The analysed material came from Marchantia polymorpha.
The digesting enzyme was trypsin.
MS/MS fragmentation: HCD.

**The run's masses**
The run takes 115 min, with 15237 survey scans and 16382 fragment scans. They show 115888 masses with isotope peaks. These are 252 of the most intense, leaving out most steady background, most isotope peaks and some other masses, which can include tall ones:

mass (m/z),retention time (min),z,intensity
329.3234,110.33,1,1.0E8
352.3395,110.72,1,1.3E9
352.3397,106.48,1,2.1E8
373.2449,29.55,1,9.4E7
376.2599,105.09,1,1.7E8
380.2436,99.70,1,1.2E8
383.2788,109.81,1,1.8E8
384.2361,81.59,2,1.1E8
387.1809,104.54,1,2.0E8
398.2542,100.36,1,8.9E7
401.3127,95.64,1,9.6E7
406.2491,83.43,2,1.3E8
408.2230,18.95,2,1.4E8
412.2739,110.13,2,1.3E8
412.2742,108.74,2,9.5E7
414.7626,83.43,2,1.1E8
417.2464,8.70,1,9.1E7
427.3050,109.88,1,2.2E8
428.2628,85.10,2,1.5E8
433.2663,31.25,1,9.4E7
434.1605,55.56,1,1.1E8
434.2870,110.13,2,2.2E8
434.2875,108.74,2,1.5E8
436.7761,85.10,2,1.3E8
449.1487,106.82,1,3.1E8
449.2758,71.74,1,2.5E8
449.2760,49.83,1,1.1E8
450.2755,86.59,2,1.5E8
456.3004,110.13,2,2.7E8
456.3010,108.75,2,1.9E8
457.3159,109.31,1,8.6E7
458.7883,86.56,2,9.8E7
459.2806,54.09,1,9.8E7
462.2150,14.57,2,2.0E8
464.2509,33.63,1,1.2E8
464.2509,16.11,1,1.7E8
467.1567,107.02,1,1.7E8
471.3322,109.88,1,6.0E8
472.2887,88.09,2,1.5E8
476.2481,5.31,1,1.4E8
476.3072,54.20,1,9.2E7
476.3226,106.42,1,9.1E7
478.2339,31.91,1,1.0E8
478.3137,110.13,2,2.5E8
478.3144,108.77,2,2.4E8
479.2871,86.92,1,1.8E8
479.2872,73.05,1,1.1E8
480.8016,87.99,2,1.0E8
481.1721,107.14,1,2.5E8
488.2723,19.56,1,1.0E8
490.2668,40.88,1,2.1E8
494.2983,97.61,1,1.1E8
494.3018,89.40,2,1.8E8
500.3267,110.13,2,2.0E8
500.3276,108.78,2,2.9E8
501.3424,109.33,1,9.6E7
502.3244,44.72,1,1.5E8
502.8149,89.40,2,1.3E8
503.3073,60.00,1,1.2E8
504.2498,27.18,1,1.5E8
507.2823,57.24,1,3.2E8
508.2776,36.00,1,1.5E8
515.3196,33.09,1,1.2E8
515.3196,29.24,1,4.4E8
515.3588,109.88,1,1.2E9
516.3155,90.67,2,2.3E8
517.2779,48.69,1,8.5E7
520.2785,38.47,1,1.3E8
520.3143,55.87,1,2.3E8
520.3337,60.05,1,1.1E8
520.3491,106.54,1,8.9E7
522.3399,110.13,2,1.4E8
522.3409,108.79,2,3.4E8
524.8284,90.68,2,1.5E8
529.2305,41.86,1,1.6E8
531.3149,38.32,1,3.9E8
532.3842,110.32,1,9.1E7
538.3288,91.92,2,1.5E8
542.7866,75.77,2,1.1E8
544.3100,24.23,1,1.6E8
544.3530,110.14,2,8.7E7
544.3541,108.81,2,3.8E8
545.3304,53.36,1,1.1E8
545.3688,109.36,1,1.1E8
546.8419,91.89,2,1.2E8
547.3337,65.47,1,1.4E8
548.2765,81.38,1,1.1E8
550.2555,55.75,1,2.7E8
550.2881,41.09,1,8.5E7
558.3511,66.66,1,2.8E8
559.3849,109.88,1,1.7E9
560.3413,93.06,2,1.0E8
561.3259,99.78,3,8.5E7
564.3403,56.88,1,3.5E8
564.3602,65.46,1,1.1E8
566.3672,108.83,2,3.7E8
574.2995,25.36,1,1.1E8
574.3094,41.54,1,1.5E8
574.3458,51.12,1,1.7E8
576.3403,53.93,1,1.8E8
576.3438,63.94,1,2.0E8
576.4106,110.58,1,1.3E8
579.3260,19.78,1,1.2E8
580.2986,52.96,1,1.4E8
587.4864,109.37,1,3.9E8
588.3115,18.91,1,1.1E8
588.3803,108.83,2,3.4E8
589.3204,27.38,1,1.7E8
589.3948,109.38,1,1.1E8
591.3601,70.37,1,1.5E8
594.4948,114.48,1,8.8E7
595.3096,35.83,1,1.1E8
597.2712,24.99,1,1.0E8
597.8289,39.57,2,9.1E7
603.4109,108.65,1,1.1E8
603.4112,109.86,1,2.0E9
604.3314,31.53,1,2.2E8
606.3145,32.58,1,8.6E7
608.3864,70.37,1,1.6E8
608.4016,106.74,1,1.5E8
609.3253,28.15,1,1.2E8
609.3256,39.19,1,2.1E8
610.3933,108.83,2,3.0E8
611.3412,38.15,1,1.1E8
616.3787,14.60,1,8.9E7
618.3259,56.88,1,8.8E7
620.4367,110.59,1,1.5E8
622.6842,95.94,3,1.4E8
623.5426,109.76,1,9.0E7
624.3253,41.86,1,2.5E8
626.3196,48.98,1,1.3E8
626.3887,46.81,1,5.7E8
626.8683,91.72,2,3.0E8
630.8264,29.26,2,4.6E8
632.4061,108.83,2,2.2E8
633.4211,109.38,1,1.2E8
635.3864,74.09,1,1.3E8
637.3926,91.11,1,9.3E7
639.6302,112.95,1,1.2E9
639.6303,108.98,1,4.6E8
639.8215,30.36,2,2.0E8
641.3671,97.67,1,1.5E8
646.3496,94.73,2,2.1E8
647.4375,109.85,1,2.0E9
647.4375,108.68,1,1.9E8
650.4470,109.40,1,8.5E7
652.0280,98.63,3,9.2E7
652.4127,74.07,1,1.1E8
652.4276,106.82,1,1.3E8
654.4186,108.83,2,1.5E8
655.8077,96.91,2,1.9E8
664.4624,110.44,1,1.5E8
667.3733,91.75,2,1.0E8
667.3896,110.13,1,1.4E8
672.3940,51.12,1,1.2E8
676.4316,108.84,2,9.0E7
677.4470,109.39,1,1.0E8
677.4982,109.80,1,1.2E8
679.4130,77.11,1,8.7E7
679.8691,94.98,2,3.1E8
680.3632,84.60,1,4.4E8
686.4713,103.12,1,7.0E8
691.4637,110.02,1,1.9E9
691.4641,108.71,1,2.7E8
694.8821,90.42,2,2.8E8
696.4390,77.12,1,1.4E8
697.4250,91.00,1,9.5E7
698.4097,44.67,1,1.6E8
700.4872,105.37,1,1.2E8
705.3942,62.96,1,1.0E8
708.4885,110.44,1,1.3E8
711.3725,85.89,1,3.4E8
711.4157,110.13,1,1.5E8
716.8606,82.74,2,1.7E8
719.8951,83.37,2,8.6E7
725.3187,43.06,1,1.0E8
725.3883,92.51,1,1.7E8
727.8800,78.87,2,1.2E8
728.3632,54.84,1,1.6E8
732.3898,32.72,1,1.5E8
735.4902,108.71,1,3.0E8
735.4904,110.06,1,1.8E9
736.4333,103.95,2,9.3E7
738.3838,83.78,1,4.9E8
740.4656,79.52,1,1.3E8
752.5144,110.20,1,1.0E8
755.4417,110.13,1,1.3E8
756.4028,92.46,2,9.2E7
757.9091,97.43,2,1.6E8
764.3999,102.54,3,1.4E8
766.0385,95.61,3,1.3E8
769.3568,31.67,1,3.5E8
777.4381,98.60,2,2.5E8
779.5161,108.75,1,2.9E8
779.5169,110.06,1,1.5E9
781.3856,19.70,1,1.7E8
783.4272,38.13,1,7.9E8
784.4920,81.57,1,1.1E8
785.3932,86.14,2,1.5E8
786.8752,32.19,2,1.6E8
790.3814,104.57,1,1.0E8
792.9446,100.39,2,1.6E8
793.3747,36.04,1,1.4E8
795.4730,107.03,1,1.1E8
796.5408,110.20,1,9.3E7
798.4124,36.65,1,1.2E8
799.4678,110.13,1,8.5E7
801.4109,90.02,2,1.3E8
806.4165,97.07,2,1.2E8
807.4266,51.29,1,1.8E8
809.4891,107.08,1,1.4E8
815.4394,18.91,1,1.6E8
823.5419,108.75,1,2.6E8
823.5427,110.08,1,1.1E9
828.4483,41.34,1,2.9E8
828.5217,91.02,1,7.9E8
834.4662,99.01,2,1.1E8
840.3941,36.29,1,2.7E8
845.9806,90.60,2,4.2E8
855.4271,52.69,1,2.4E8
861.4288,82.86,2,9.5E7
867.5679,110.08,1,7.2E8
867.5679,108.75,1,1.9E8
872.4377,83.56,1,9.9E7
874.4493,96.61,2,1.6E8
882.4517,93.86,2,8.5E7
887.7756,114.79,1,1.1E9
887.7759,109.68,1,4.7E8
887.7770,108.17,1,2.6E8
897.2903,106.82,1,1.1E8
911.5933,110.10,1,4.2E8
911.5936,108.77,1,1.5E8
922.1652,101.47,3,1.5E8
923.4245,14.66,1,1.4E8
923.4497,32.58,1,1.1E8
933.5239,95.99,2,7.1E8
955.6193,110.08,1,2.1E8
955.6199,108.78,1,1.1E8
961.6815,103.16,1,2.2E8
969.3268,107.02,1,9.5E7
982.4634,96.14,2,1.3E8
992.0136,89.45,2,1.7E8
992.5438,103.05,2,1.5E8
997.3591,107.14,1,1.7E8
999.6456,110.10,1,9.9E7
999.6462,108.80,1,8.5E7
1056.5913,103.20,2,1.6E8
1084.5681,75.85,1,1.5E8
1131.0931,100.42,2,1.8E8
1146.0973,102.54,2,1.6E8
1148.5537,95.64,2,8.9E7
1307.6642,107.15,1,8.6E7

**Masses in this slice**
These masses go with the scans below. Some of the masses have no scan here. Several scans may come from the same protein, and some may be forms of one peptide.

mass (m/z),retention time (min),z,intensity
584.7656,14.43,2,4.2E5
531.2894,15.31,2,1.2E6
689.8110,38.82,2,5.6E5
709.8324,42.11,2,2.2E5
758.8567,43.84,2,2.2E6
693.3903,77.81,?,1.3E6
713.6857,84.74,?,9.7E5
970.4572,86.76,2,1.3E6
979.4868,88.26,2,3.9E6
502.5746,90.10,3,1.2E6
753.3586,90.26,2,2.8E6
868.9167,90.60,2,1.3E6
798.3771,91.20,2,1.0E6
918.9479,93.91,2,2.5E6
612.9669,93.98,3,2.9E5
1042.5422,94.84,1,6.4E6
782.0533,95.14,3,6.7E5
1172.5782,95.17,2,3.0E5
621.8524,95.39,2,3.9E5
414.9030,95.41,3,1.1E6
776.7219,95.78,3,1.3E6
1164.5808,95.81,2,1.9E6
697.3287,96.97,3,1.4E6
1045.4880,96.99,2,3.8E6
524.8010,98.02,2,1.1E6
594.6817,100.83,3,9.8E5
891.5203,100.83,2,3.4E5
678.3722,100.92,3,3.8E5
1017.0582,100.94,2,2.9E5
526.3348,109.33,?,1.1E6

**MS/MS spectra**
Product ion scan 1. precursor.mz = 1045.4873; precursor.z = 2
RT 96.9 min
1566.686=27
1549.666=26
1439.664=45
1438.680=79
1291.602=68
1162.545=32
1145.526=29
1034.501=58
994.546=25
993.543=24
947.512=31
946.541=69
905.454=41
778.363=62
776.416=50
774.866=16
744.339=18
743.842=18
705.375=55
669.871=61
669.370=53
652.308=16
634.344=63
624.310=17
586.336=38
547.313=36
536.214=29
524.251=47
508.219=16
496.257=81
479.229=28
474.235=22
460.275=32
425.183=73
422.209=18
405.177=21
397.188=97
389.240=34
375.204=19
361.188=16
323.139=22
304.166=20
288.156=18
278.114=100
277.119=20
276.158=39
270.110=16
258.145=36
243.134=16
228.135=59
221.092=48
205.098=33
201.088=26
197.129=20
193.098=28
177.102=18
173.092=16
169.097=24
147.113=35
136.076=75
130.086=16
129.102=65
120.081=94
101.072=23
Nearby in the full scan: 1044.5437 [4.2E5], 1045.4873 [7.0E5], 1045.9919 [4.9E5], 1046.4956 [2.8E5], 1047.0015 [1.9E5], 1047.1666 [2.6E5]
Leading candidate: GYGFVQFEQEEAASSAIEK
Assignment confidence: 0.99
Annotation: {"101.072": "immonium Q", "120.081": "immonium F", "129.102": "y1-H2O", "130.086": "y1-NH3", "136.076": "immonium Y", "147.113": "y1", "173.092": "int EA-CO", "177.102": "int GF-CO", "193.098": "a2", "201.088": "int EA", "205.098": "int GF", "221.092": "b2", "228.135": "int VQ", "243.134": "int IE", "258.145": "y2-H2O", "276.158": "y2", "277.119": "int FE", "278.114": "b3", "304.166": "int GFV", "375.204": "int FVQ", "389.240": "y3", "397.188": "a4", "405.177": "int QFE", "425.183": "b4", "460.275": "y4", "496.257": "a5", "524.251": "b5", "547.313": "y5", "624.310": "a6", "634.344": "y6", "652.308": "b6", "705.375": "y7", "774.866": "y14-H2O++", "776.416": "y8", "905.454": "y9", "1034.501": "y10", "1145.526": "y11-NH3", "1291.602": "y12", "1438.680": "y13"}

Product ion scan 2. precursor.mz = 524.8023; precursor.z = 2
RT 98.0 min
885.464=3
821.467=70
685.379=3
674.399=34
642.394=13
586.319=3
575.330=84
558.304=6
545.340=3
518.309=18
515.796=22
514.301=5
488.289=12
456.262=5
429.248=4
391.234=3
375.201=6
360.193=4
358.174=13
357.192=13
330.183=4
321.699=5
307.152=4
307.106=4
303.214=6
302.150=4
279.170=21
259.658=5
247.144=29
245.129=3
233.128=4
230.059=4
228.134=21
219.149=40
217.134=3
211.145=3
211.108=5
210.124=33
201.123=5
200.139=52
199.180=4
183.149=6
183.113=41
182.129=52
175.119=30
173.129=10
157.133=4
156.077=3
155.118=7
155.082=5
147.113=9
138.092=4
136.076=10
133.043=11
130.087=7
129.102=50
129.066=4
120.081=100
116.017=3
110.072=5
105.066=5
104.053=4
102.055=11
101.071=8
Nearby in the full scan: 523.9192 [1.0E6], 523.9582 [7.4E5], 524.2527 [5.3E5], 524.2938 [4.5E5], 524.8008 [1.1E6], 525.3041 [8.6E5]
Leading candidate: QVFVGPFVR
Assignment confidence: 0.99
Annotation: {"101.071": "a1", "120.081": "immonium F", "155.082": "int GP", "175.119": "y1", "200.139": "a2", "210.124": "b2-H2O", "211.108": "b2-NH3", "217.134": "int PF-CO", "219.149": "int VF-CO", "228.134": "b2", "245.129": "int PF", "247.144": "int VF", "259.658": "y4++", "302.150": "int GPF", "357.192": "b3-H2O", "358.174": "b3-NH3", "375.201": "b3", "456.262": "b4-H2O", "515.796": "p-H2O++", "518.309": "y4", "558.304": "y5-NH3", "575.330": "y5", "674.399": "y6", "821.467": "y7"}

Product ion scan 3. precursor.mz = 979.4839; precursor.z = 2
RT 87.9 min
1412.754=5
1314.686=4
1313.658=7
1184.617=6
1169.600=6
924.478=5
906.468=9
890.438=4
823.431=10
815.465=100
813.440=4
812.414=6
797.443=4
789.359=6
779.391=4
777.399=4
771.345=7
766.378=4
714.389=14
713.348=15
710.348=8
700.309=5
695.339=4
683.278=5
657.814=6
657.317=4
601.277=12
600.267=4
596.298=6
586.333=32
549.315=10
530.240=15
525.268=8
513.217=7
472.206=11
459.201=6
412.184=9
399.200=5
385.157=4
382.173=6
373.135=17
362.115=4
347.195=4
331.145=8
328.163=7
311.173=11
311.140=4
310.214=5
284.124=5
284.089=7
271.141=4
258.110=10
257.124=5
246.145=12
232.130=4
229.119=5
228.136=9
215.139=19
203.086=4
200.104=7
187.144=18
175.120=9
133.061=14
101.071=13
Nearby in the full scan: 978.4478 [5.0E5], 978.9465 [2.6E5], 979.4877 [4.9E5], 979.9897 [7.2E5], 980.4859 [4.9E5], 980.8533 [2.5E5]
Leading candidate: MAQQAASTPADQLANLTLN
Assignment confidence: 0.99
Annotation: {"101.071": "immonium Q", "133.061": "y1", "203.086": "b2", "228.136": "y2-H2O", "229.119": "y2-NH3", "246.145": "y2", "331.145": "b3", "347.195": "y3", "459.201": "b4", "513.217": "b5-NH3", "530.240": "b5", "601.277": "b6", "771.345": "b8-H2O", "789.359": "b8"}

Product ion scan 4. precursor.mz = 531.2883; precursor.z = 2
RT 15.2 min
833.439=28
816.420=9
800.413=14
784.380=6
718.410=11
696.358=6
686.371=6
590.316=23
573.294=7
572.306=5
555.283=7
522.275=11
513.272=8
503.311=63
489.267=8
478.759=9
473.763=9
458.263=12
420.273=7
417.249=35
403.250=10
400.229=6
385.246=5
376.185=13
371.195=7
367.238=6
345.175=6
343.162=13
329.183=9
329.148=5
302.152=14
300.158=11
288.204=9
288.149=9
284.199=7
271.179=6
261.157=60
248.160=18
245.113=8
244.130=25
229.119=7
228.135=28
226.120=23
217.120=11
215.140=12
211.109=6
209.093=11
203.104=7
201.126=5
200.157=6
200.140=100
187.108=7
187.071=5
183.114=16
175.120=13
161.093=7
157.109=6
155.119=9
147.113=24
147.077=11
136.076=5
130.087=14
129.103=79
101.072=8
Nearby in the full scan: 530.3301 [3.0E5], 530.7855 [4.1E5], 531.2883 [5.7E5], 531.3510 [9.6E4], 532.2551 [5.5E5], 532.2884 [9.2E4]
Leading candidate: NLDKTIDNK picked at isotope +1
Assignment confidence: 0.99
Annotation: {"129.103": "y1-H2O", "130.087": "y1-NH3", "147.113": "y1", "200.140": "a2", "211.109": "b2-NH3", "215.140": "int TI", "228.135": "b2", "229.119": "int LD", "244.130": "y2-NH3", "261.157": "y2", "343.162": "b3", "345.175": "int DKT", "376.185": "y3", "458.263": "int LDKT", "473.763": "y8++", "489.267": "y4", "522.275": "p-NH3++", "555.283": "b5-NH3", "572.306": "b5", "573.294": "y5-NH3", "590.316": "y5", "718.410": "y6", "800.413": "b7", "833.439": "y7"}

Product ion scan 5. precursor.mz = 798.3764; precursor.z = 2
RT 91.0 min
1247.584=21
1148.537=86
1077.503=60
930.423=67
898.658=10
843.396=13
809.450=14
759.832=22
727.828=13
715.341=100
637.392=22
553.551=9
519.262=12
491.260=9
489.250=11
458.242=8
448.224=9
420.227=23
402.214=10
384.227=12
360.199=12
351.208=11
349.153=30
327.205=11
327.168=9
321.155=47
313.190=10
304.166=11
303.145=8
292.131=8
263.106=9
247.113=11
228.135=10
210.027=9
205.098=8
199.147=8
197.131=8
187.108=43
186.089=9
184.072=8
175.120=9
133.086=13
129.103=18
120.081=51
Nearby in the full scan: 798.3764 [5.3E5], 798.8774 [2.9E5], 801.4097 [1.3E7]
Leading candidate: GSGFVAFSQPEEANR
Assignment confidence: 0.99
Annotation: {"120.081": "immonium F", "175.120": "y1", "184.072": "b3-H2O", "186.089": "int AN", "205.098": "int GF", "292.131": "int SGF", "304.166": "int GFV", "321.155": "a4", "349.153": "b4", "360.199": "y3", "420.227": "a5", "448.224": "b5", "489.250": "y4", "519.262": "b6", "715.341": "y6", "843.396": "y7", "930.423": "y8", "1077.503": "y9", "1148.537": "y10", "1247.584": "y11"}

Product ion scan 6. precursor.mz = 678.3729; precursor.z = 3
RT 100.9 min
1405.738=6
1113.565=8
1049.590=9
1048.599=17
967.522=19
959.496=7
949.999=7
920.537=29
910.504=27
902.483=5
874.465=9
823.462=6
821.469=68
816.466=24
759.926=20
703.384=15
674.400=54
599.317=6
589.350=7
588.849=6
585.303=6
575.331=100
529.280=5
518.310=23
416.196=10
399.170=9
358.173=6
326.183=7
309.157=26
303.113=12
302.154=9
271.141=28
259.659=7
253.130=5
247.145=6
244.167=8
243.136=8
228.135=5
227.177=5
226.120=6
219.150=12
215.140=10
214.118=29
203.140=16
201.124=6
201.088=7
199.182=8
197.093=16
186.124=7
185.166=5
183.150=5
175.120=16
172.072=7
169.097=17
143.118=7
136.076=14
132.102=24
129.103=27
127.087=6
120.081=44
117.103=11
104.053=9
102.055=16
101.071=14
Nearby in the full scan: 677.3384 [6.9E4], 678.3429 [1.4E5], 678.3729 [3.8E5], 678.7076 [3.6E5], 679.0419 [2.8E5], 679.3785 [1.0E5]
Compared with scan 2, the neutral mass is about 984.51 Da heavier. Shared peaks include that scan's y1, y4, y4++, y5, y6 and y7.
Leading candidate: VNGMLLNDKQVFVGPFVR
Assignment confidence: 0.99
Annotation: {"101.071": "immonium Q", "104.053": "immonium M", "120.081": "immonium F", "172.072": "int NG", "175.120": "y1", "186.124": "a2", "197.093": "b2-NH3", "199.182": "int LL-CO", "214.118": "b2", "219.150": "int VF-CO", "227.177": "int LL", "228.135": "int LN", "247.145": "int VF", "253.130": "b3-H2O", "259.659": "y4++", "271.141": "b3", "302.154": "int GML", "303.113": "int NGM", "358.173": "int NDK", "416.196": "int NGML", "518.310": "y4", "575.331": "y5", "588.849": "y10++", "589.350": "y10++ M+1", "674.400": "y6", "703.384": "y12++", "759.926": "y13++", "816.466": "y14++", "821.469": "y7", "910.504": "y16++", "920.537": "y8", "967.522": "y17++", "1048.599": "y9", "1113.565": "b10"}

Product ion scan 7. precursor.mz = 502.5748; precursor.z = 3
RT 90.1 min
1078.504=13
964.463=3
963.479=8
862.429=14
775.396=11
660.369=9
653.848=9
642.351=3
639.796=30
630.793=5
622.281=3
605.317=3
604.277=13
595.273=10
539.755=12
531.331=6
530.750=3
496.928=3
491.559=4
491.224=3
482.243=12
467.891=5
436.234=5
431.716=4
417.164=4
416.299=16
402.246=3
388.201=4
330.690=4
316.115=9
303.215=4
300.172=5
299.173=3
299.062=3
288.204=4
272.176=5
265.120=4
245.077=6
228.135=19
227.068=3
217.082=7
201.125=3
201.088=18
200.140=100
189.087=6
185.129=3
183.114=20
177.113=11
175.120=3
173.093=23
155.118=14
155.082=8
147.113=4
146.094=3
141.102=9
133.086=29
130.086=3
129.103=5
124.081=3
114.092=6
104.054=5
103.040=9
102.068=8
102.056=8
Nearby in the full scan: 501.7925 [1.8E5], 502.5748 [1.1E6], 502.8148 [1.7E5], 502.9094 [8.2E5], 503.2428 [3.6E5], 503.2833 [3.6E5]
Leading candidate: NIAEDTSDEDLRK
Assignment confidence: 0.99
Annotation: {"102.056": "immonium E", "129.103": "y1-H2O", "130.086": "y1-NH3", "147.113": "y1", "173.093": "int AE-CO", "185.129": "int IA", "189.087": "int TS", "200.140": "a2", "201.088": "int AE", "217.082": "int DT", "227.068": "int ED-H2O", "228.135": "b2", "245.077": "int ED", "299.173": "b3", "303.215": "y2", "316.115": "int AED", "330.690": "y5++", "388.201": "y6++", "416.299": "y3", "417.164": "int AEDT", "431.716": "y7++", "482.243": "y8++", "530.750": "y9-H2O++", "531.331": "y4", "539.755": "y9++", "595.273": "y10-H2O++", "604.277": "y10++", "630.793": "y11-H2O++", "639.796": "y11++", "660.369": "y5", "775.396": "y6", "862.429": "y7", "963.479": "y8", "1078.504": "y9"}

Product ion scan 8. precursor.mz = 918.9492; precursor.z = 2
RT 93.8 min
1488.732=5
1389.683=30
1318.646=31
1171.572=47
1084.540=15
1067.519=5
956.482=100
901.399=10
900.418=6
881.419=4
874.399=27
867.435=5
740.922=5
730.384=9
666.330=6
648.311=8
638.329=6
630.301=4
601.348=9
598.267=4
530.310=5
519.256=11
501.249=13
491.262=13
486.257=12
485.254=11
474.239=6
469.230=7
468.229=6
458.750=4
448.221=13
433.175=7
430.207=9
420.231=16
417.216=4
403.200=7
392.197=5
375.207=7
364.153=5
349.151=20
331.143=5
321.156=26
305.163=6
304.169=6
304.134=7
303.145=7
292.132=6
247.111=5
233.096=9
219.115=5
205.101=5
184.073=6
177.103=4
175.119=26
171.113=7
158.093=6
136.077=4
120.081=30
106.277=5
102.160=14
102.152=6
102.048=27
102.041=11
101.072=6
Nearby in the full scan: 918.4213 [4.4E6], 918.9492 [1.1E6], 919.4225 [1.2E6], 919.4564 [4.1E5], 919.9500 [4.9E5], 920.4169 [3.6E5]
Relative to scan 5, this peptide measures about 241.15 Da heavier. The peaks in common include scan 5's b4, b5 and b6. Moved by the same mass: that scan's y3 to 601.348 (y6 here), y4 to 730.384 (y7 here), y6 to 956.482 (y9 here), y7 to 1084.540 (y10 here), y8 to 1171.572 (y11 here).
Leading candidate: GSGFVAFSQPEEANRAVA
Assignment confidence: 0.99
Annotation: {"101.072": "immonium Q", "120.081": "immonium F", "171.113": "y2-H2O", "184.073": "b3-H2O", "219.115": "int AF", "292.132": "int SGF", "304.169": "int GFV", "321.156": "a4", "331.143": "b4-H2O", "349.151": "b4", "375.207": "int GFVA", "430.207": "b5-H2O", "448.221": "b5", "491.262": "a6", "501.249": "b6-H2O", "519.256": "b6", "530.310": "y5", "601.348": "y6", "638.329": "a7", "648.311": "b7-H2O", "666.330": "b7", "730.384": "y7", "881.419": "b9", "956.482": "y9", "1067.519": "y10-NH3", "1084.540": "y10", "1171.572": "y11", "1318.646": "y12", "1389.683": "y13", "1488.732": "y14"}

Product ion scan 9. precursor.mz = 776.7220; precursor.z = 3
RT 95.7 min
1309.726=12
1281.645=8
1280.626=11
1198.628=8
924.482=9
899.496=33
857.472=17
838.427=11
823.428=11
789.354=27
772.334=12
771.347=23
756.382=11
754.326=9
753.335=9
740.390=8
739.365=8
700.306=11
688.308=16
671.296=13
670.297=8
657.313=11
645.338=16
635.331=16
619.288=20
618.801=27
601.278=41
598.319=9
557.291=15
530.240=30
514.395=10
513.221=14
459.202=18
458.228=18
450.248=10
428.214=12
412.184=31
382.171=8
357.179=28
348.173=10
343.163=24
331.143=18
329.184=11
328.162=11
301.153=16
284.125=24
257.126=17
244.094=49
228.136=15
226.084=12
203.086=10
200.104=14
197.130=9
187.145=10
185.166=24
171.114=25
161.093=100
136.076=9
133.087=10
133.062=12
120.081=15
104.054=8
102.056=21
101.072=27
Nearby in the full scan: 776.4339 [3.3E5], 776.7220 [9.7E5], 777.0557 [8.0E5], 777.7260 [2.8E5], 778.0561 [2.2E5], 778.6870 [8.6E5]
Compared with scan 3, this peptide measures about 370.19 Da heavier. Recurring here: that scan's b2, b3, b4, b5, b6 and b8.
Leading candidate: MAQQAASTPADQLANLTLNEVAA
Assignment confidence: 0.90
Annotation: {"101.072": "immonium Q", "102.056": "immonium E", "104.054": "immonium M", "161.093": "y2", "203.086": "b2", "284.125": "int PAD", "328.162": "int AQQ", "329.184": "int NLT", "331.143": "b3", "343.163": "int NEV", "357.179": "int DQL", "412.184": "int PADQ", "428.214": "int ADQL", "458.228": "int TLNE", "459.202": "b4", "530.240": "b5", "598.319": "y6-H2O", "601.278": "b6", "670.297": "b7-H2O", "688.308": "b7", "771.347": "b8-H2O", "772.334": "b8-NH3", "789.354": "b8"}

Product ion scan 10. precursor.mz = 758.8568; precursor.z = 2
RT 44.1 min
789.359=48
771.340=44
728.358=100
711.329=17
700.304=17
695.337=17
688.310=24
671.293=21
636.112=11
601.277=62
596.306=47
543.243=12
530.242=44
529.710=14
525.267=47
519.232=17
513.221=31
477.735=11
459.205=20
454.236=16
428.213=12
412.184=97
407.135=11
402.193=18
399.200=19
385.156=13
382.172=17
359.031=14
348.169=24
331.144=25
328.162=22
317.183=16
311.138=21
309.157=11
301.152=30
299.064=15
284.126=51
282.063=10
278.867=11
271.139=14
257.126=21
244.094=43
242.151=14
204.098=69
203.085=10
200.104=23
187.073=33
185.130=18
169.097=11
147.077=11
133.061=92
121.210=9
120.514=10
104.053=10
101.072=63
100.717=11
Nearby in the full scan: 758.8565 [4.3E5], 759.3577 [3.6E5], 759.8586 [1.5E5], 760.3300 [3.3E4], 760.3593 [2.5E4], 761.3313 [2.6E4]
Against scan 3, this peptide measures about 441.25 Da lighter. The peaks in common include scan 3's b2, b3, b4, b5, b6, b8 and y1.
Leading candidate: MAQQAASTPADQLAN
Assignment confidence: 0.99
Annotation: {"101.072": "immonium Q", "104.053": "immonium M", "133.061": "y1", "169.097": "int PA", "185.130": "int LA", "187.073": "y2-NH3", "200.104": "int AQ", "203.085": "b2", "204.098": "y2", "242.151": "int QL", "244.094": "int DQ", "257.126": "int QQ", "271.139": "int QAA", "284.126": "int PAD", "317.183": "y3", "328.162": "int AQQ", "331.144": "b3", "399.200": "int AQQA", "412.184": "int PADQ", "428.213": "y4-NH3", "459.205": "b4", "525.267": "int PADQL", "530.242": "b5", "543.243": "y5-NH3", "596.306": "int PADQLA", "601.277": "b6", "688.310": "b7", "711.329": "y7-NH3", "728.358": "y7", "771.340": "b8-H2O", "789.359": "b8"}

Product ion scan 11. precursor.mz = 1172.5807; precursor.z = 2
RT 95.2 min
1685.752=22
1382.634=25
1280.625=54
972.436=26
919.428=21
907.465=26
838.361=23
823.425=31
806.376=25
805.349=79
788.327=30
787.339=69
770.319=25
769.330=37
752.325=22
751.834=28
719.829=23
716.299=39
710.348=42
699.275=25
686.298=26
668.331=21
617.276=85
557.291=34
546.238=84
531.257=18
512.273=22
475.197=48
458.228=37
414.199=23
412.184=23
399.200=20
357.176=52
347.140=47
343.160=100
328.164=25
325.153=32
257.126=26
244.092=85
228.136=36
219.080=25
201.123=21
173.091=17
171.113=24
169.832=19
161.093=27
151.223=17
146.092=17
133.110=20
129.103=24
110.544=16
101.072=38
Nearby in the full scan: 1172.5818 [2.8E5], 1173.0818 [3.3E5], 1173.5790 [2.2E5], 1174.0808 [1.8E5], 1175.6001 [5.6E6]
Compared with scan 9, this peptide measures about 16.00 Da heavier. The peaks in common include scan 9's y2. Shifted by that mass: that scan's b3 to 347.140, b4 to 475.197, b5 to 546.238, b6 to 617.276, b8 to 805.349.
Leading candidate: M[Oxidation]AQQAASTPADQLANLTLNEVAA
Assignment confidence: 0.90
Annotation: {"101.072": "immonium Q", "161.093": "y2", "219.080": "b2", "325.153": "int NEV-H2O", "328.164": "int AQQ", "343.160": "int NEV", "347.140": "b3", "357.176": "int DQL", "399.200": "int AQQA", "412.184": "int PADQ", "414.199": "int NEVA", "458.228": "int TLNE", "475.197": "b4", "546.238": "b5", "617.276": "b6", "686.298": "b7-H2O", "787.339": "b8-H2O", "788.327": "b8-NH3", "805.349": "b8", "1382.634": "b14-H2O"}

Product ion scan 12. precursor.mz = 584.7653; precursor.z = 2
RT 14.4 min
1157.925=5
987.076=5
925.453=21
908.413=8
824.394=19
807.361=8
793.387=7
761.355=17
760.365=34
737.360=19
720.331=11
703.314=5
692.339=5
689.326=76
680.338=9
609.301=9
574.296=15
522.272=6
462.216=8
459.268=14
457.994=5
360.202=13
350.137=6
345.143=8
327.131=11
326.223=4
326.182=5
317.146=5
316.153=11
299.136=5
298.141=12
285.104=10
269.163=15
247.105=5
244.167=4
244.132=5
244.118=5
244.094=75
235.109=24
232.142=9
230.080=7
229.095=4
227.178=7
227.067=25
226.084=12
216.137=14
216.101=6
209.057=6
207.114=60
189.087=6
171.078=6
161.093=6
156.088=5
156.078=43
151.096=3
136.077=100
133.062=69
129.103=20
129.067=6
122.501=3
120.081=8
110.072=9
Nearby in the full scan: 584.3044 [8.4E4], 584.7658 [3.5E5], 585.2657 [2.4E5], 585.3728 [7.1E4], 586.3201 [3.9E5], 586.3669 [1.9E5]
Leading candidate: DQTSGASKFNN
Assignment confidence: 0.99
Annotation: {"120.081": "immonium F", "133.062": "y1", "216.101": "a2", "226.084": "b2-H2O", "227.067": "b2-NH3", "229.095": "y2-H2O", "230.080": "y2-NH3", "244.094": "b2", "247.105": "y2", "317.146": "a3", "327.131": "b3-H2O", "345.143": "b3", "522.272": "y4", "609.301": "y5", "680.338": "y6", "720.331": "y7-NH3", "737.360": "y7", "807.361": "y8-NH3", "824.394": "y8", "908.413": "y9-NH3"}

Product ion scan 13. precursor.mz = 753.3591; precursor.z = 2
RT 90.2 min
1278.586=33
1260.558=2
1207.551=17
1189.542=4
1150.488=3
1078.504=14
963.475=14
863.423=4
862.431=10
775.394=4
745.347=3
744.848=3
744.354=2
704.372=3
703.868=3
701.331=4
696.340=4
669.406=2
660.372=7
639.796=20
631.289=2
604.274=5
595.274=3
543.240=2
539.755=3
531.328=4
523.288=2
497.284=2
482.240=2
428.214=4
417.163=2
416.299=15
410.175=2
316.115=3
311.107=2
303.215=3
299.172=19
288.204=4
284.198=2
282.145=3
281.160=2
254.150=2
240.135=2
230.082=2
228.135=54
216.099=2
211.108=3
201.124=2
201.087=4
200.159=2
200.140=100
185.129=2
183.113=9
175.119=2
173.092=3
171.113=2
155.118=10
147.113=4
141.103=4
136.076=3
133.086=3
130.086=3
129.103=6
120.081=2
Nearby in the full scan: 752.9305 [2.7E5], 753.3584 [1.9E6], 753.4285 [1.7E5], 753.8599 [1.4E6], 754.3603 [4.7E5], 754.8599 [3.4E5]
Same neutral mass as scan 7, in a different charge state and at about the same time. Shared peaks include scan 7's y6, y7, y8, y8++, y9, y9++, y10++ and y11++.
Leading candidate: NIAEDTSDEDLRK
Assignment confidence: 0.99
Annotation: {"129.103": "y1-H2O", "130.086": "y1-NH3", "147.113": "y1", "173.092": "int AE-CO", "185.129": "int IA", "200.140": "a2", "201.087": "int AE", "211.108": "b2-NH3", "228.135": "b2", "281.160": "b3-H2O", "282.145": "b3-NH3", "299.172": "b3", "303.215": "y2", "316.115": "int AED", "416.299": "y3", "417.163": "int AEDT", "428.214": "b4", "482.240": "y8++", "531.328": "y4", "539.755": "y9++", "543.240": "b5", "595.274": "y10-H2O++", "604.274": "y10++", "631.289": "y11-NH3++", "639.796": "y11++", "660.372": "y5", "696.340": "y12++", "744.354": "p-H2O++", "744.848": "p-NH3++", "745.347": "p-NH3++ M+1", "775.394": "y6", "862.431": "y7", "963.475": "y8", "1078.504": "y9", "1189.542": "y10-H2O", "1207.551": "y10", "1260.558": "y11-H2O", "1278.586": "y11"}

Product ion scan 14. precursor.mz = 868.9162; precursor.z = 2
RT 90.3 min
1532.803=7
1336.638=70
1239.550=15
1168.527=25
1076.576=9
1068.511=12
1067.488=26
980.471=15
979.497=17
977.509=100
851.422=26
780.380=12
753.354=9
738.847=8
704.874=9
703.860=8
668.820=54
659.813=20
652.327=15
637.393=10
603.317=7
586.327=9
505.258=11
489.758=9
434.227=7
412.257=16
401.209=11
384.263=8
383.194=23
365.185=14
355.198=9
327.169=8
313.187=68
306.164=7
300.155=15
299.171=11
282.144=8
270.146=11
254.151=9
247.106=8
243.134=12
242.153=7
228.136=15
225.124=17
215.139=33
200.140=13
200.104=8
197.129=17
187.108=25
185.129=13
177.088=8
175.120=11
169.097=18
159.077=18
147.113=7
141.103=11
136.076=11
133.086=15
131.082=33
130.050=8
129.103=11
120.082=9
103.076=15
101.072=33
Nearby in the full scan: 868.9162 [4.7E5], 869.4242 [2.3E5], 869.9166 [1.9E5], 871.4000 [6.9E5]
Leading candidate: ELGTPATSEAQFAQMR
Assignment confidence: 0.99
Annotation: {"101.072": "immonium Q", "120.082": "immonium F", "175.120": "y1", "215.139": "a2", "225.124": "b2-H2O", "243.134": "b2", "270.146": "int TPA", "282.144": "b3-H2O", "300.155": "b3", "306.164": "y2", "327.169": "int GTPA", "383.194": "b4-H2O", "401.209": "b4", "505.258": "y4", "652.327": "y5", "659.813": "y12-H2O++", "668.820": "y12++", "738.847": "y14-H2O++", "780.380": "y6", "851.422": "y7", "980.471": "y8", "1067.488": "y9", "1168.527": "y10", "1336.638": "y12"}

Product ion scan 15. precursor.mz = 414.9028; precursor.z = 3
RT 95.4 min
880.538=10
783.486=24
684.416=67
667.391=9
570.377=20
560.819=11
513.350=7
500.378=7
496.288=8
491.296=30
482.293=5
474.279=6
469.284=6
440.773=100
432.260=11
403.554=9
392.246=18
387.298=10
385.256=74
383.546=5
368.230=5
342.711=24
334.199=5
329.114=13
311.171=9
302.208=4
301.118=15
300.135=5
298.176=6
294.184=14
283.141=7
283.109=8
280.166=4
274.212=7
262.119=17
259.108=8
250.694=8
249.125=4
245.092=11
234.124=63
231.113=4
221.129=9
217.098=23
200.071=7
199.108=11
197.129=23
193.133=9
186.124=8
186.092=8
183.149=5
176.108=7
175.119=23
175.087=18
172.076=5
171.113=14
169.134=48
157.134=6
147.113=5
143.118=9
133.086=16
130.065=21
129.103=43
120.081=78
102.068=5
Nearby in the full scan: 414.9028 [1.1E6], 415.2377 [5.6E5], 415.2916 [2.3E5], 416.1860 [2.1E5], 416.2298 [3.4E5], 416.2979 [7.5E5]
Leading candidate: NFTPVNGKPIR
Assignment confidence: 0.99
Annotation: {"120.081": "immonium F", "169.134": "int PV-CO", "171.113": "int TP-CO", "175.119": "y1", "186.124": "int GK", "193.133": "y3++", "197.129": "int PV", "199.108": "int TP", "221.129": "int FT-CO", "231.113": "int FT-H2O", "234.124": "a2", "245.092": "b2-NH3", "249.125": "int FT", "262.119": "b2", "280.166": "int TPV-H2O", "294.184": "y8+++", "298.176": "int TPV", "311.171": "int PVN", "334.199": "y6-NH3++", "342.711": "y6++", "368.230": "y3-NH3", "385.256": "y3", "392.246": "y7++", "432.260": "y8-NH3++", "440.773": "y8++", "482.293": "y9-H2O++", "491.296": "y9++", "496.288": "int PVNGK", "513.350": "y4", "570.377": "y5", "667.391": "y6-NH3", "684.416": "y6", "783.486": "y7", "880.538": "y8"}

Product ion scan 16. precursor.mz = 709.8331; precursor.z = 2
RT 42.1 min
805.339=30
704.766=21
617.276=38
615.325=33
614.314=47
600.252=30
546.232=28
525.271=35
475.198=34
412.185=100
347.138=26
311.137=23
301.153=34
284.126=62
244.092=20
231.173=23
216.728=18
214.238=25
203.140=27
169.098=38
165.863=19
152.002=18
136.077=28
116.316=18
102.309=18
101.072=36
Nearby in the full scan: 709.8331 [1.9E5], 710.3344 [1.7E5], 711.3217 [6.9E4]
Relative to scan 11, this peptide measures about 925.50 Da lighter. Shared peaks include scan 11's b3, b4, b5, b6 and b8.
Leading candidate: M[Oxidation]AQQAASTPADQLA
Assignment confidence: 0.90
Annotation: {"101.072": "immonium Q", "203.140": "y2", "284.126": "int PAD", "347.138": "b3", "412.185": "int PADQ", "475.198": "b4", "525.271": "int PADQL", "546.232": "b5", "600.252": "b6-NH3", "614.314": "y6", "617.276": "b6", "805.339": "b8"}

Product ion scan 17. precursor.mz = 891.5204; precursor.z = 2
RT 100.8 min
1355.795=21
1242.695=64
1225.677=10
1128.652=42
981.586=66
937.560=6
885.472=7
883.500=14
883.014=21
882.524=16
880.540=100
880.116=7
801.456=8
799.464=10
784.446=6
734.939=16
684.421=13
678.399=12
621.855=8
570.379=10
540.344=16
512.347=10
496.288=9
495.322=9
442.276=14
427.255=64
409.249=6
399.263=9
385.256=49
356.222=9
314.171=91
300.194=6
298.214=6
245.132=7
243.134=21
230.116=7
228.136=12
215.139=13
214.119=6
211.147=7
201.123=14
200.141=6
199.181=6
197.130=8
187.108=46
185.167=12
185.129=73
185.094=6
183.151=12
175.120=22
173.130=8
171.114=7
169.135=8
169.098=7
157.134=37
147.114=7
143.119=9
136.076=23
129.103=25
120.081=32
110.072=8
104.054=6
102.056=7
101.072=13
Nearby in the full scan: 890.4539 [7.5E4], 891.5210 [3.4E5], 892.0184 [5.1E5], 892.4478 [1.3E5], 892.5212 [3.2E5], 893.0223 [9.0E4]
Against scan 15, the neutral mass is about 539.34 Da heavier. Shared peaks include that scan's y1, y3, y5, y6 and y8. Shifted by that mass: scan 15's b2 to 801.456 (b7 here).
Leading candidate: ALELLNFTPVNGKPIR
Assignment confidence: 0.99
Annotation: {"102.056": "immonium E", "120.081": "immonium F", "157.134": "a2", "169.135": "int PV-CO", "175.120": "y1", "183.151": "int PI-CO", "185.129": "b2", "197.130": "int PV", "200.141": "int LN-CO", "211.147": "int PI", "214.119": "int VN", "215.139": "int LE-CO", "228.136": "int LN", "243.134": "int LE", "314.171": "b3", "356.222": "int LEL", "385.256": "y3", "399.263": "a4", "409.249": "b4-H2O", "427.255": "b4", "496.288": "int PVNGK", "512.347": "a5", "540.344": "b5", "570.379": "y5", "621.855": "y11++", "678.399": "y12++", "684.421": "y6", "734.939": "y13++", "799.464": "y14++", "801.456": "b7", "880.540": "y8", "882.524": "p-H2O++", "883.014": "p-NH3++", "885.472": "b8-NH3", "981.586": "y9", "1128.652": "y10", "1225.677": "y11-NH3", "1242.695": "y11", "1355.795": "y12"}

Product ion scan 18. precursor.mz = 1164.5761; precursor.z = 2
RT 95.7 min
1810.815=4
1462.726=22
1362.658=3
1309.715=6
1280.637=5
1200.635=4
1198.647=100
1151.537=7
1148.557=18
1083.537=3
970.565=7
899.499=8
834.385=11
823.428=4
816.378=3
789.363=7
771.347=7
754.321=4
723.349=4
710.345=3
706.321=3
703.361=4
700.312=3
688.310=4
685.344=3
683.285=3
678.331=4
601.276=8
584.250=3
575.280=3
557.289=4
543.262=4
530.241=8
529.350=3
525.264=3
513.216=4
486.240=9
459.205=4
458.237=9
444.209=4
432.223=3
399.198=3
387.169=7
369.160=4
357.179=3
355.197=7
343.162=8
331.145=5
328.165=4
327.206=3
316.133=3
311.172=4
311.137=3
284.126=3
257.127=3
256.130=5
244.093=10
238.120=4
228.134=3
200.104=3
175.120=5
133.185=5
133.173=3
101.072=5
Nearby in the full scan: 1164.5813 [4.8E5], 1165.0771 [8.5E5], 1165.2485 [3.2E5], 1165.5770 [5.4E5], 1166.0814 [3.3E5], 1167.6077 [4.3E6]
Same neutral mass as scan 9, in a different charge state and at about the same time. Recurring here: that scan's b3, b4, b5, b6, b7 and b8.
Leading candidate: MAQQAASTPADQLANLTLNEVAA
Assignment confidence: 0.90
Annotation: {"101.072": "immonium Q", "331.145": "b3", "459.205": "b4", "513.216": "b5-NH3", "530.241": "b5", "584.250": "b6-NH3", "601.276": "b6", "688.310": "b7", "771.347": "b8-H2O", "789.363": "b8"}

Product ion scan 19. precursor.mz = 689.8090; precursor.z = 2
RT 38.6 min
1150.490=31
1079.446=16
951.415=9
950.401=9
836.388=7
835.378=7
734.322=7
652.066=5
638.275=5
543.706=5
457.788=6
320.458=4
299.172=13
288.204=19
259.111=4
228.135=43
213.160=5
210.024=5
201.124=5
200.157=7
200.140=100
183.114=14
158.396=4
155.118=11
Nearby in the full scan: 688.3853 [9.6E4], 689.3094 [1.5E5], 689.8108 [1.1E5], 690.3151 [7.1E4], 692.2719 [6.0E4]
Leading candidate: NIAEDTSDEDLR picked at isotope +1
Assignment confidence: 0.99
Annotation: {"200.140": "a2", "228.135": "b2", "288.204": "y2", "299.172": "b3", "734.322": "y6", "835.378": "y7", "836.388": "y7 M+1", "950.401": "y8", "1079.446": "y9", "1150.490": "y10"}

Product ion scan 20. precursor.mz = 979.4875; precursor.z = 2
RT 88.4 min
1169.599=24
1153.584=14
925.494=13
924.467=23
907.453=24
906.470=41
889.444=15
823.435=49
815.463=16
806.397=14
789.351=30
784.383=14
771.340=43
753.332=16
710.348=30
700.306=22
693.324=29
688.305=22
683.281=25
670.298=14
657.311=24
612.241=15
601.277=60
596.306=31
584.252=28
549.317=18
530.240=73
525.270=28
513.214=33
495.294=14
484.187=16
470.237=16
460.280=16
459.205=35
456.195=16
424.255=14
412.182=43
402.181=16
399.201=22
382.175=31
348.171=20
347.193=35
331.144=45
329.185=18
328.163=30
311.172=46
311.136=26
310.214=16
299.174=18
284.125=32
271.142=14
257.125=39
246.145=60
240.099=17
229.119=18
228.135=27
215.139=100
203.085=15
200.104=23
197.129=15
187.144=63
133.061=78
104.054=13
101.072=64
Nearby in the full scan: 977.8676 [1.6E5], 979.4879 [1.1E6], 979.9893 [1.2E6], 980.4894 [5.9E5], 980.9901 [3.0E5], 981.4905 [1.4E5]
Same precursor as scan 3. Shared peaks include scan 3's b3, b4, b5, b6, b8, y1, y2 and y3.
Leading candidate: MAQQAASTPADQLANLTLN
Assignment confidence: 0.99
Annotation: {"101.072": "immonium Q", "104.054": "immonium M", "133.061": "y1", "203.085": "b2", "228.135": "y2-H2O", "229.119": "y2-NH3", "246.145": "y2", "271.142": "int QAA", "284.125": "int PAD", "299.174": "int LAN", "328.163": "int AQQ", "329.185": "y3-H2O", "331.144": "b3", "347.193": "y3", "399.201": "int AQQA", "412.182": "int PADQ", "459.205": "b4", "460.280": "y4", "513.214": "b5-NH3", "525.270": "int PADQL", "530.240": "b5", "584.252": "b6-NH3", "596.306": "int PADQLA", "601.277": "b6", "670.298": "b7-H2O", "688.305": "b7", "771.340": "b8-H2O", "789.351": "b8"}

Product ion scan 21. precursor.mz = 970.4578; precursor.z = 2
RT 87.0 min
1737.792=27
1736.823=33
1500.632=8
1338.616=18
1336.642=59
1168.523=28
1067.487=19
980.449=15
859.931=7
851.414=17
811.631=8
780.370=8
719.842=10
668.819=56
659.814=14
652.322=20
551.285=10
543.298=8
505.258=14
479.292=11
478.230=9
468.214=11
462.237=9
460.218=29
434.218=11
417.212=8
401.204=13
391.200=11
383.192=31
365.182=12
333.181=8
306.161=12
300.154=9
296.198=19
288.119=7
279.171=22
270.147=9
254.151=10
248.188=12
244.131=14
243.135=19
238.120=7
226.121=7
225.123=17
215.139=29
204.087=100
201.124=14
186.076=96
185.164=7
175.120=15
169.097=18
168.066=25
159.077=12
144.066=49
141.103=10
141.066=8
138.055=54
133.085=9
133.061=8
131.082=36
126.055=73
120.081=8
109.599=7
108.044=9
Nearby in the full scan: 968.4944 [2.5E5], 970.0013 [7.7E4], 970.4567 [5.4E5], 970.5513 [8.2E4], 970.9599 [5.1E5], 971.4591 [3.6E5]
Leading candidate: ELGTPATSEAQFAQMR, carrying O-linked sugar of composition HexNAc1 (+203.079 Da) at an undetermined site
Assignment confidence: 0.90
Annotation: {"120.081": "immonium F", "131.082": "int GT-CO", "138.055": "HexNAc fragment", "141.066": "int GT-H2O", "141.103": "int PA-CO", "144.066": "HexNAc fragment", "159.077": "int GT", "168.066": "HexNAc-2H2O", "169.097": "int PA", "175.120": "y1", "186.076": "HexNAc-H2O", "204.087": "HexNAc", "215.139": "a2", "225.123": "b2-H2O", "243.135": "b2", "270.147": "int TPA", "288.119": "int SEA", "300.154": "b3", "306.161": "y2", "383.192": "b4-H2O", "401.204": "b4", "434.218": "y3", "505.258": "y4", "551.285": "b6-H2O", "652.322": "y5", "659.814": "y12-H2O++", "668.819": "y12++", "780.370": "y6", "851.414": "y7", "980.449": "y8", "1067.487": "y9", "1168.523": "y10", "1336.642": "y12", "1736.823": "Y0"}

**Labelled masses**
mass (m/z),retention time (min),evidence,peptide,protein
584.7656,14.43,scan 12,DQTSGASKFNN,Polyadenylate-binding protein (A0AAF6C198)
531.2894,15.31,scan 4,NLDKTIDNK picked at isotope +1,Polyadenylate-binding protein (A0AAF6C198)
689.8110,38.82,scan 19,NIAEDTSDEDLR picked at isotope +1,Polyadenylate-binding protein (A0AAF6C198)
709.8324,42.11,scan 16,M[Oxidation]AQQAASTPADQLA,Polyadenylate-binding protein (A0AAF6C198)
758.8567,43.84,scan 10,MAQQAASTPADQLAN,Polyadenylate-binding protein (A0AAF6C198)
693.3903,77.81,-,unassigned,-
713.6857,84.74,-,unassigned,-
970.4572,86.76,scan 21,"ELGTPATSEAQFAQMR, carrying O-linked sugar of composition HexNAc1 (+203.079 Da) at an undetermined site",Polyadenylate-binding protein (A0AAF6C198)
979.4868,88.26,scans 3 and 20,MAQQAASTPADQLANLTLN,Polyadenylate-binding protein (A0AAF6C198)
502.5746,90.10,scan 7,NIAEDTSDEDLRK,Polyadenylate-binding protein (A0AAF6C198)
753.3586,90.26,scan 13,NIAEDTSDEDLRK,Polyadenylate-binding protein (A0AAF6C198)
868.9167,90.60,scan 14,ELGTPATSEAQFAQMR,Polyadenylate-binding protein (A0AAF6C198)
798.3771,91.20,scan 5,GSGFVAFSQPEEANR,Polyadenylate-binding protein (A0AAF6C198)
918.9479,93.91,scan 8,GSGFVAFSQPEEANRAVA,Polyadenylate-binding protein (A0AAF6C198)
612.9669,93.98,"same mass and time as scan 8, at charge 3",GSGFVAFSQPEEANRAVA,Polyadenylate-binding protein (A0AAF6C198)
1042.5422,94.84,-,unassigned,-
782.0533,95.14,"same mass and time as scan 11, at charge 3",M[Oxidation]AQQAASTPADQLANLTLNEVAA,Polyadenylate-binding protein (A0AAF6C198)
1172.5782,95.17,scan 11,M[Oxidation]AQQAASTPADQLANLTLNEVAA,Polyadenylate-binding protein (A0AAF6C198)
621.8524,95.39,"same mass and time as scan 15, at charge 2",NFTPVNGKPIR,Polyadenylate-binding protein (A0AAF6C198)
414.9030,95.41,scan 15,NFTPVNGKPIR,Polyadenylate-binding protein (A0AAF6C198)
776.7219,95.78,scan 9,MAQQAASTPADQLANLTLNEVAA,Polyadenylate-binding protein (A0AAF6C198)
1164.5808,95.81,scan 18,MAQQAASTPADQLANLTLNEVAA,Polyadenylate-binding protein (A0AAF6C198)
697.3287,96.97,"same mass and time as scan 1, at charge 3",GYGFVQFEQEEAASSAIEK,Polyadenylate-binding protein (A0AAF6C198)
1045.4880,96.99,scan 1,GYGFVQFEQEEAASSAIEK,Polyadenylate-binding protein (A0AAF6C198)
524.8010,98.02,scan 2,QVFVGPFVR,Polyadenylate-binding protein (A0AAF6C198)
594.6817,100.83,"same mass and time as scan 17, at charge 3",ALELLNFTPVNGKPIR,Polyadenylate-binding protein (A0AAF6C198)
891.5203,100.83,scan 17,ALELLNFTPVNGKPIR,Polyadenylate-binding protein (A0AAF6C198)
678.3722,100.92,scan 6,VNGMLLNDKQVFVGPFVR,Polyadenylate-binding protein (A0AAF6C198)
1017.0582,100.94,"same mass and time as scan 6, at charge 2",VNGMLLNDKQVFVGPFVR,Polyadenylate-binding protein (A0AAF6C198)
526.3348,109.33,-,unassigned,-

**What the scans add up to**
- Scans 1, 2, 3, 4, 5, 6, 7, 8, 9, 10, 11, 12, 13, 14, 15, 16, 17, 18, 19, 20 and 21: 16 peptides of Polyadenylate-binding protein (Mp_7g18970, A0AAF6C198). These scans cover residues 84-99, 121-129, 156-192, 197-207, 212-224, 350-367, 404-419 and 649-671 of its 671 residues.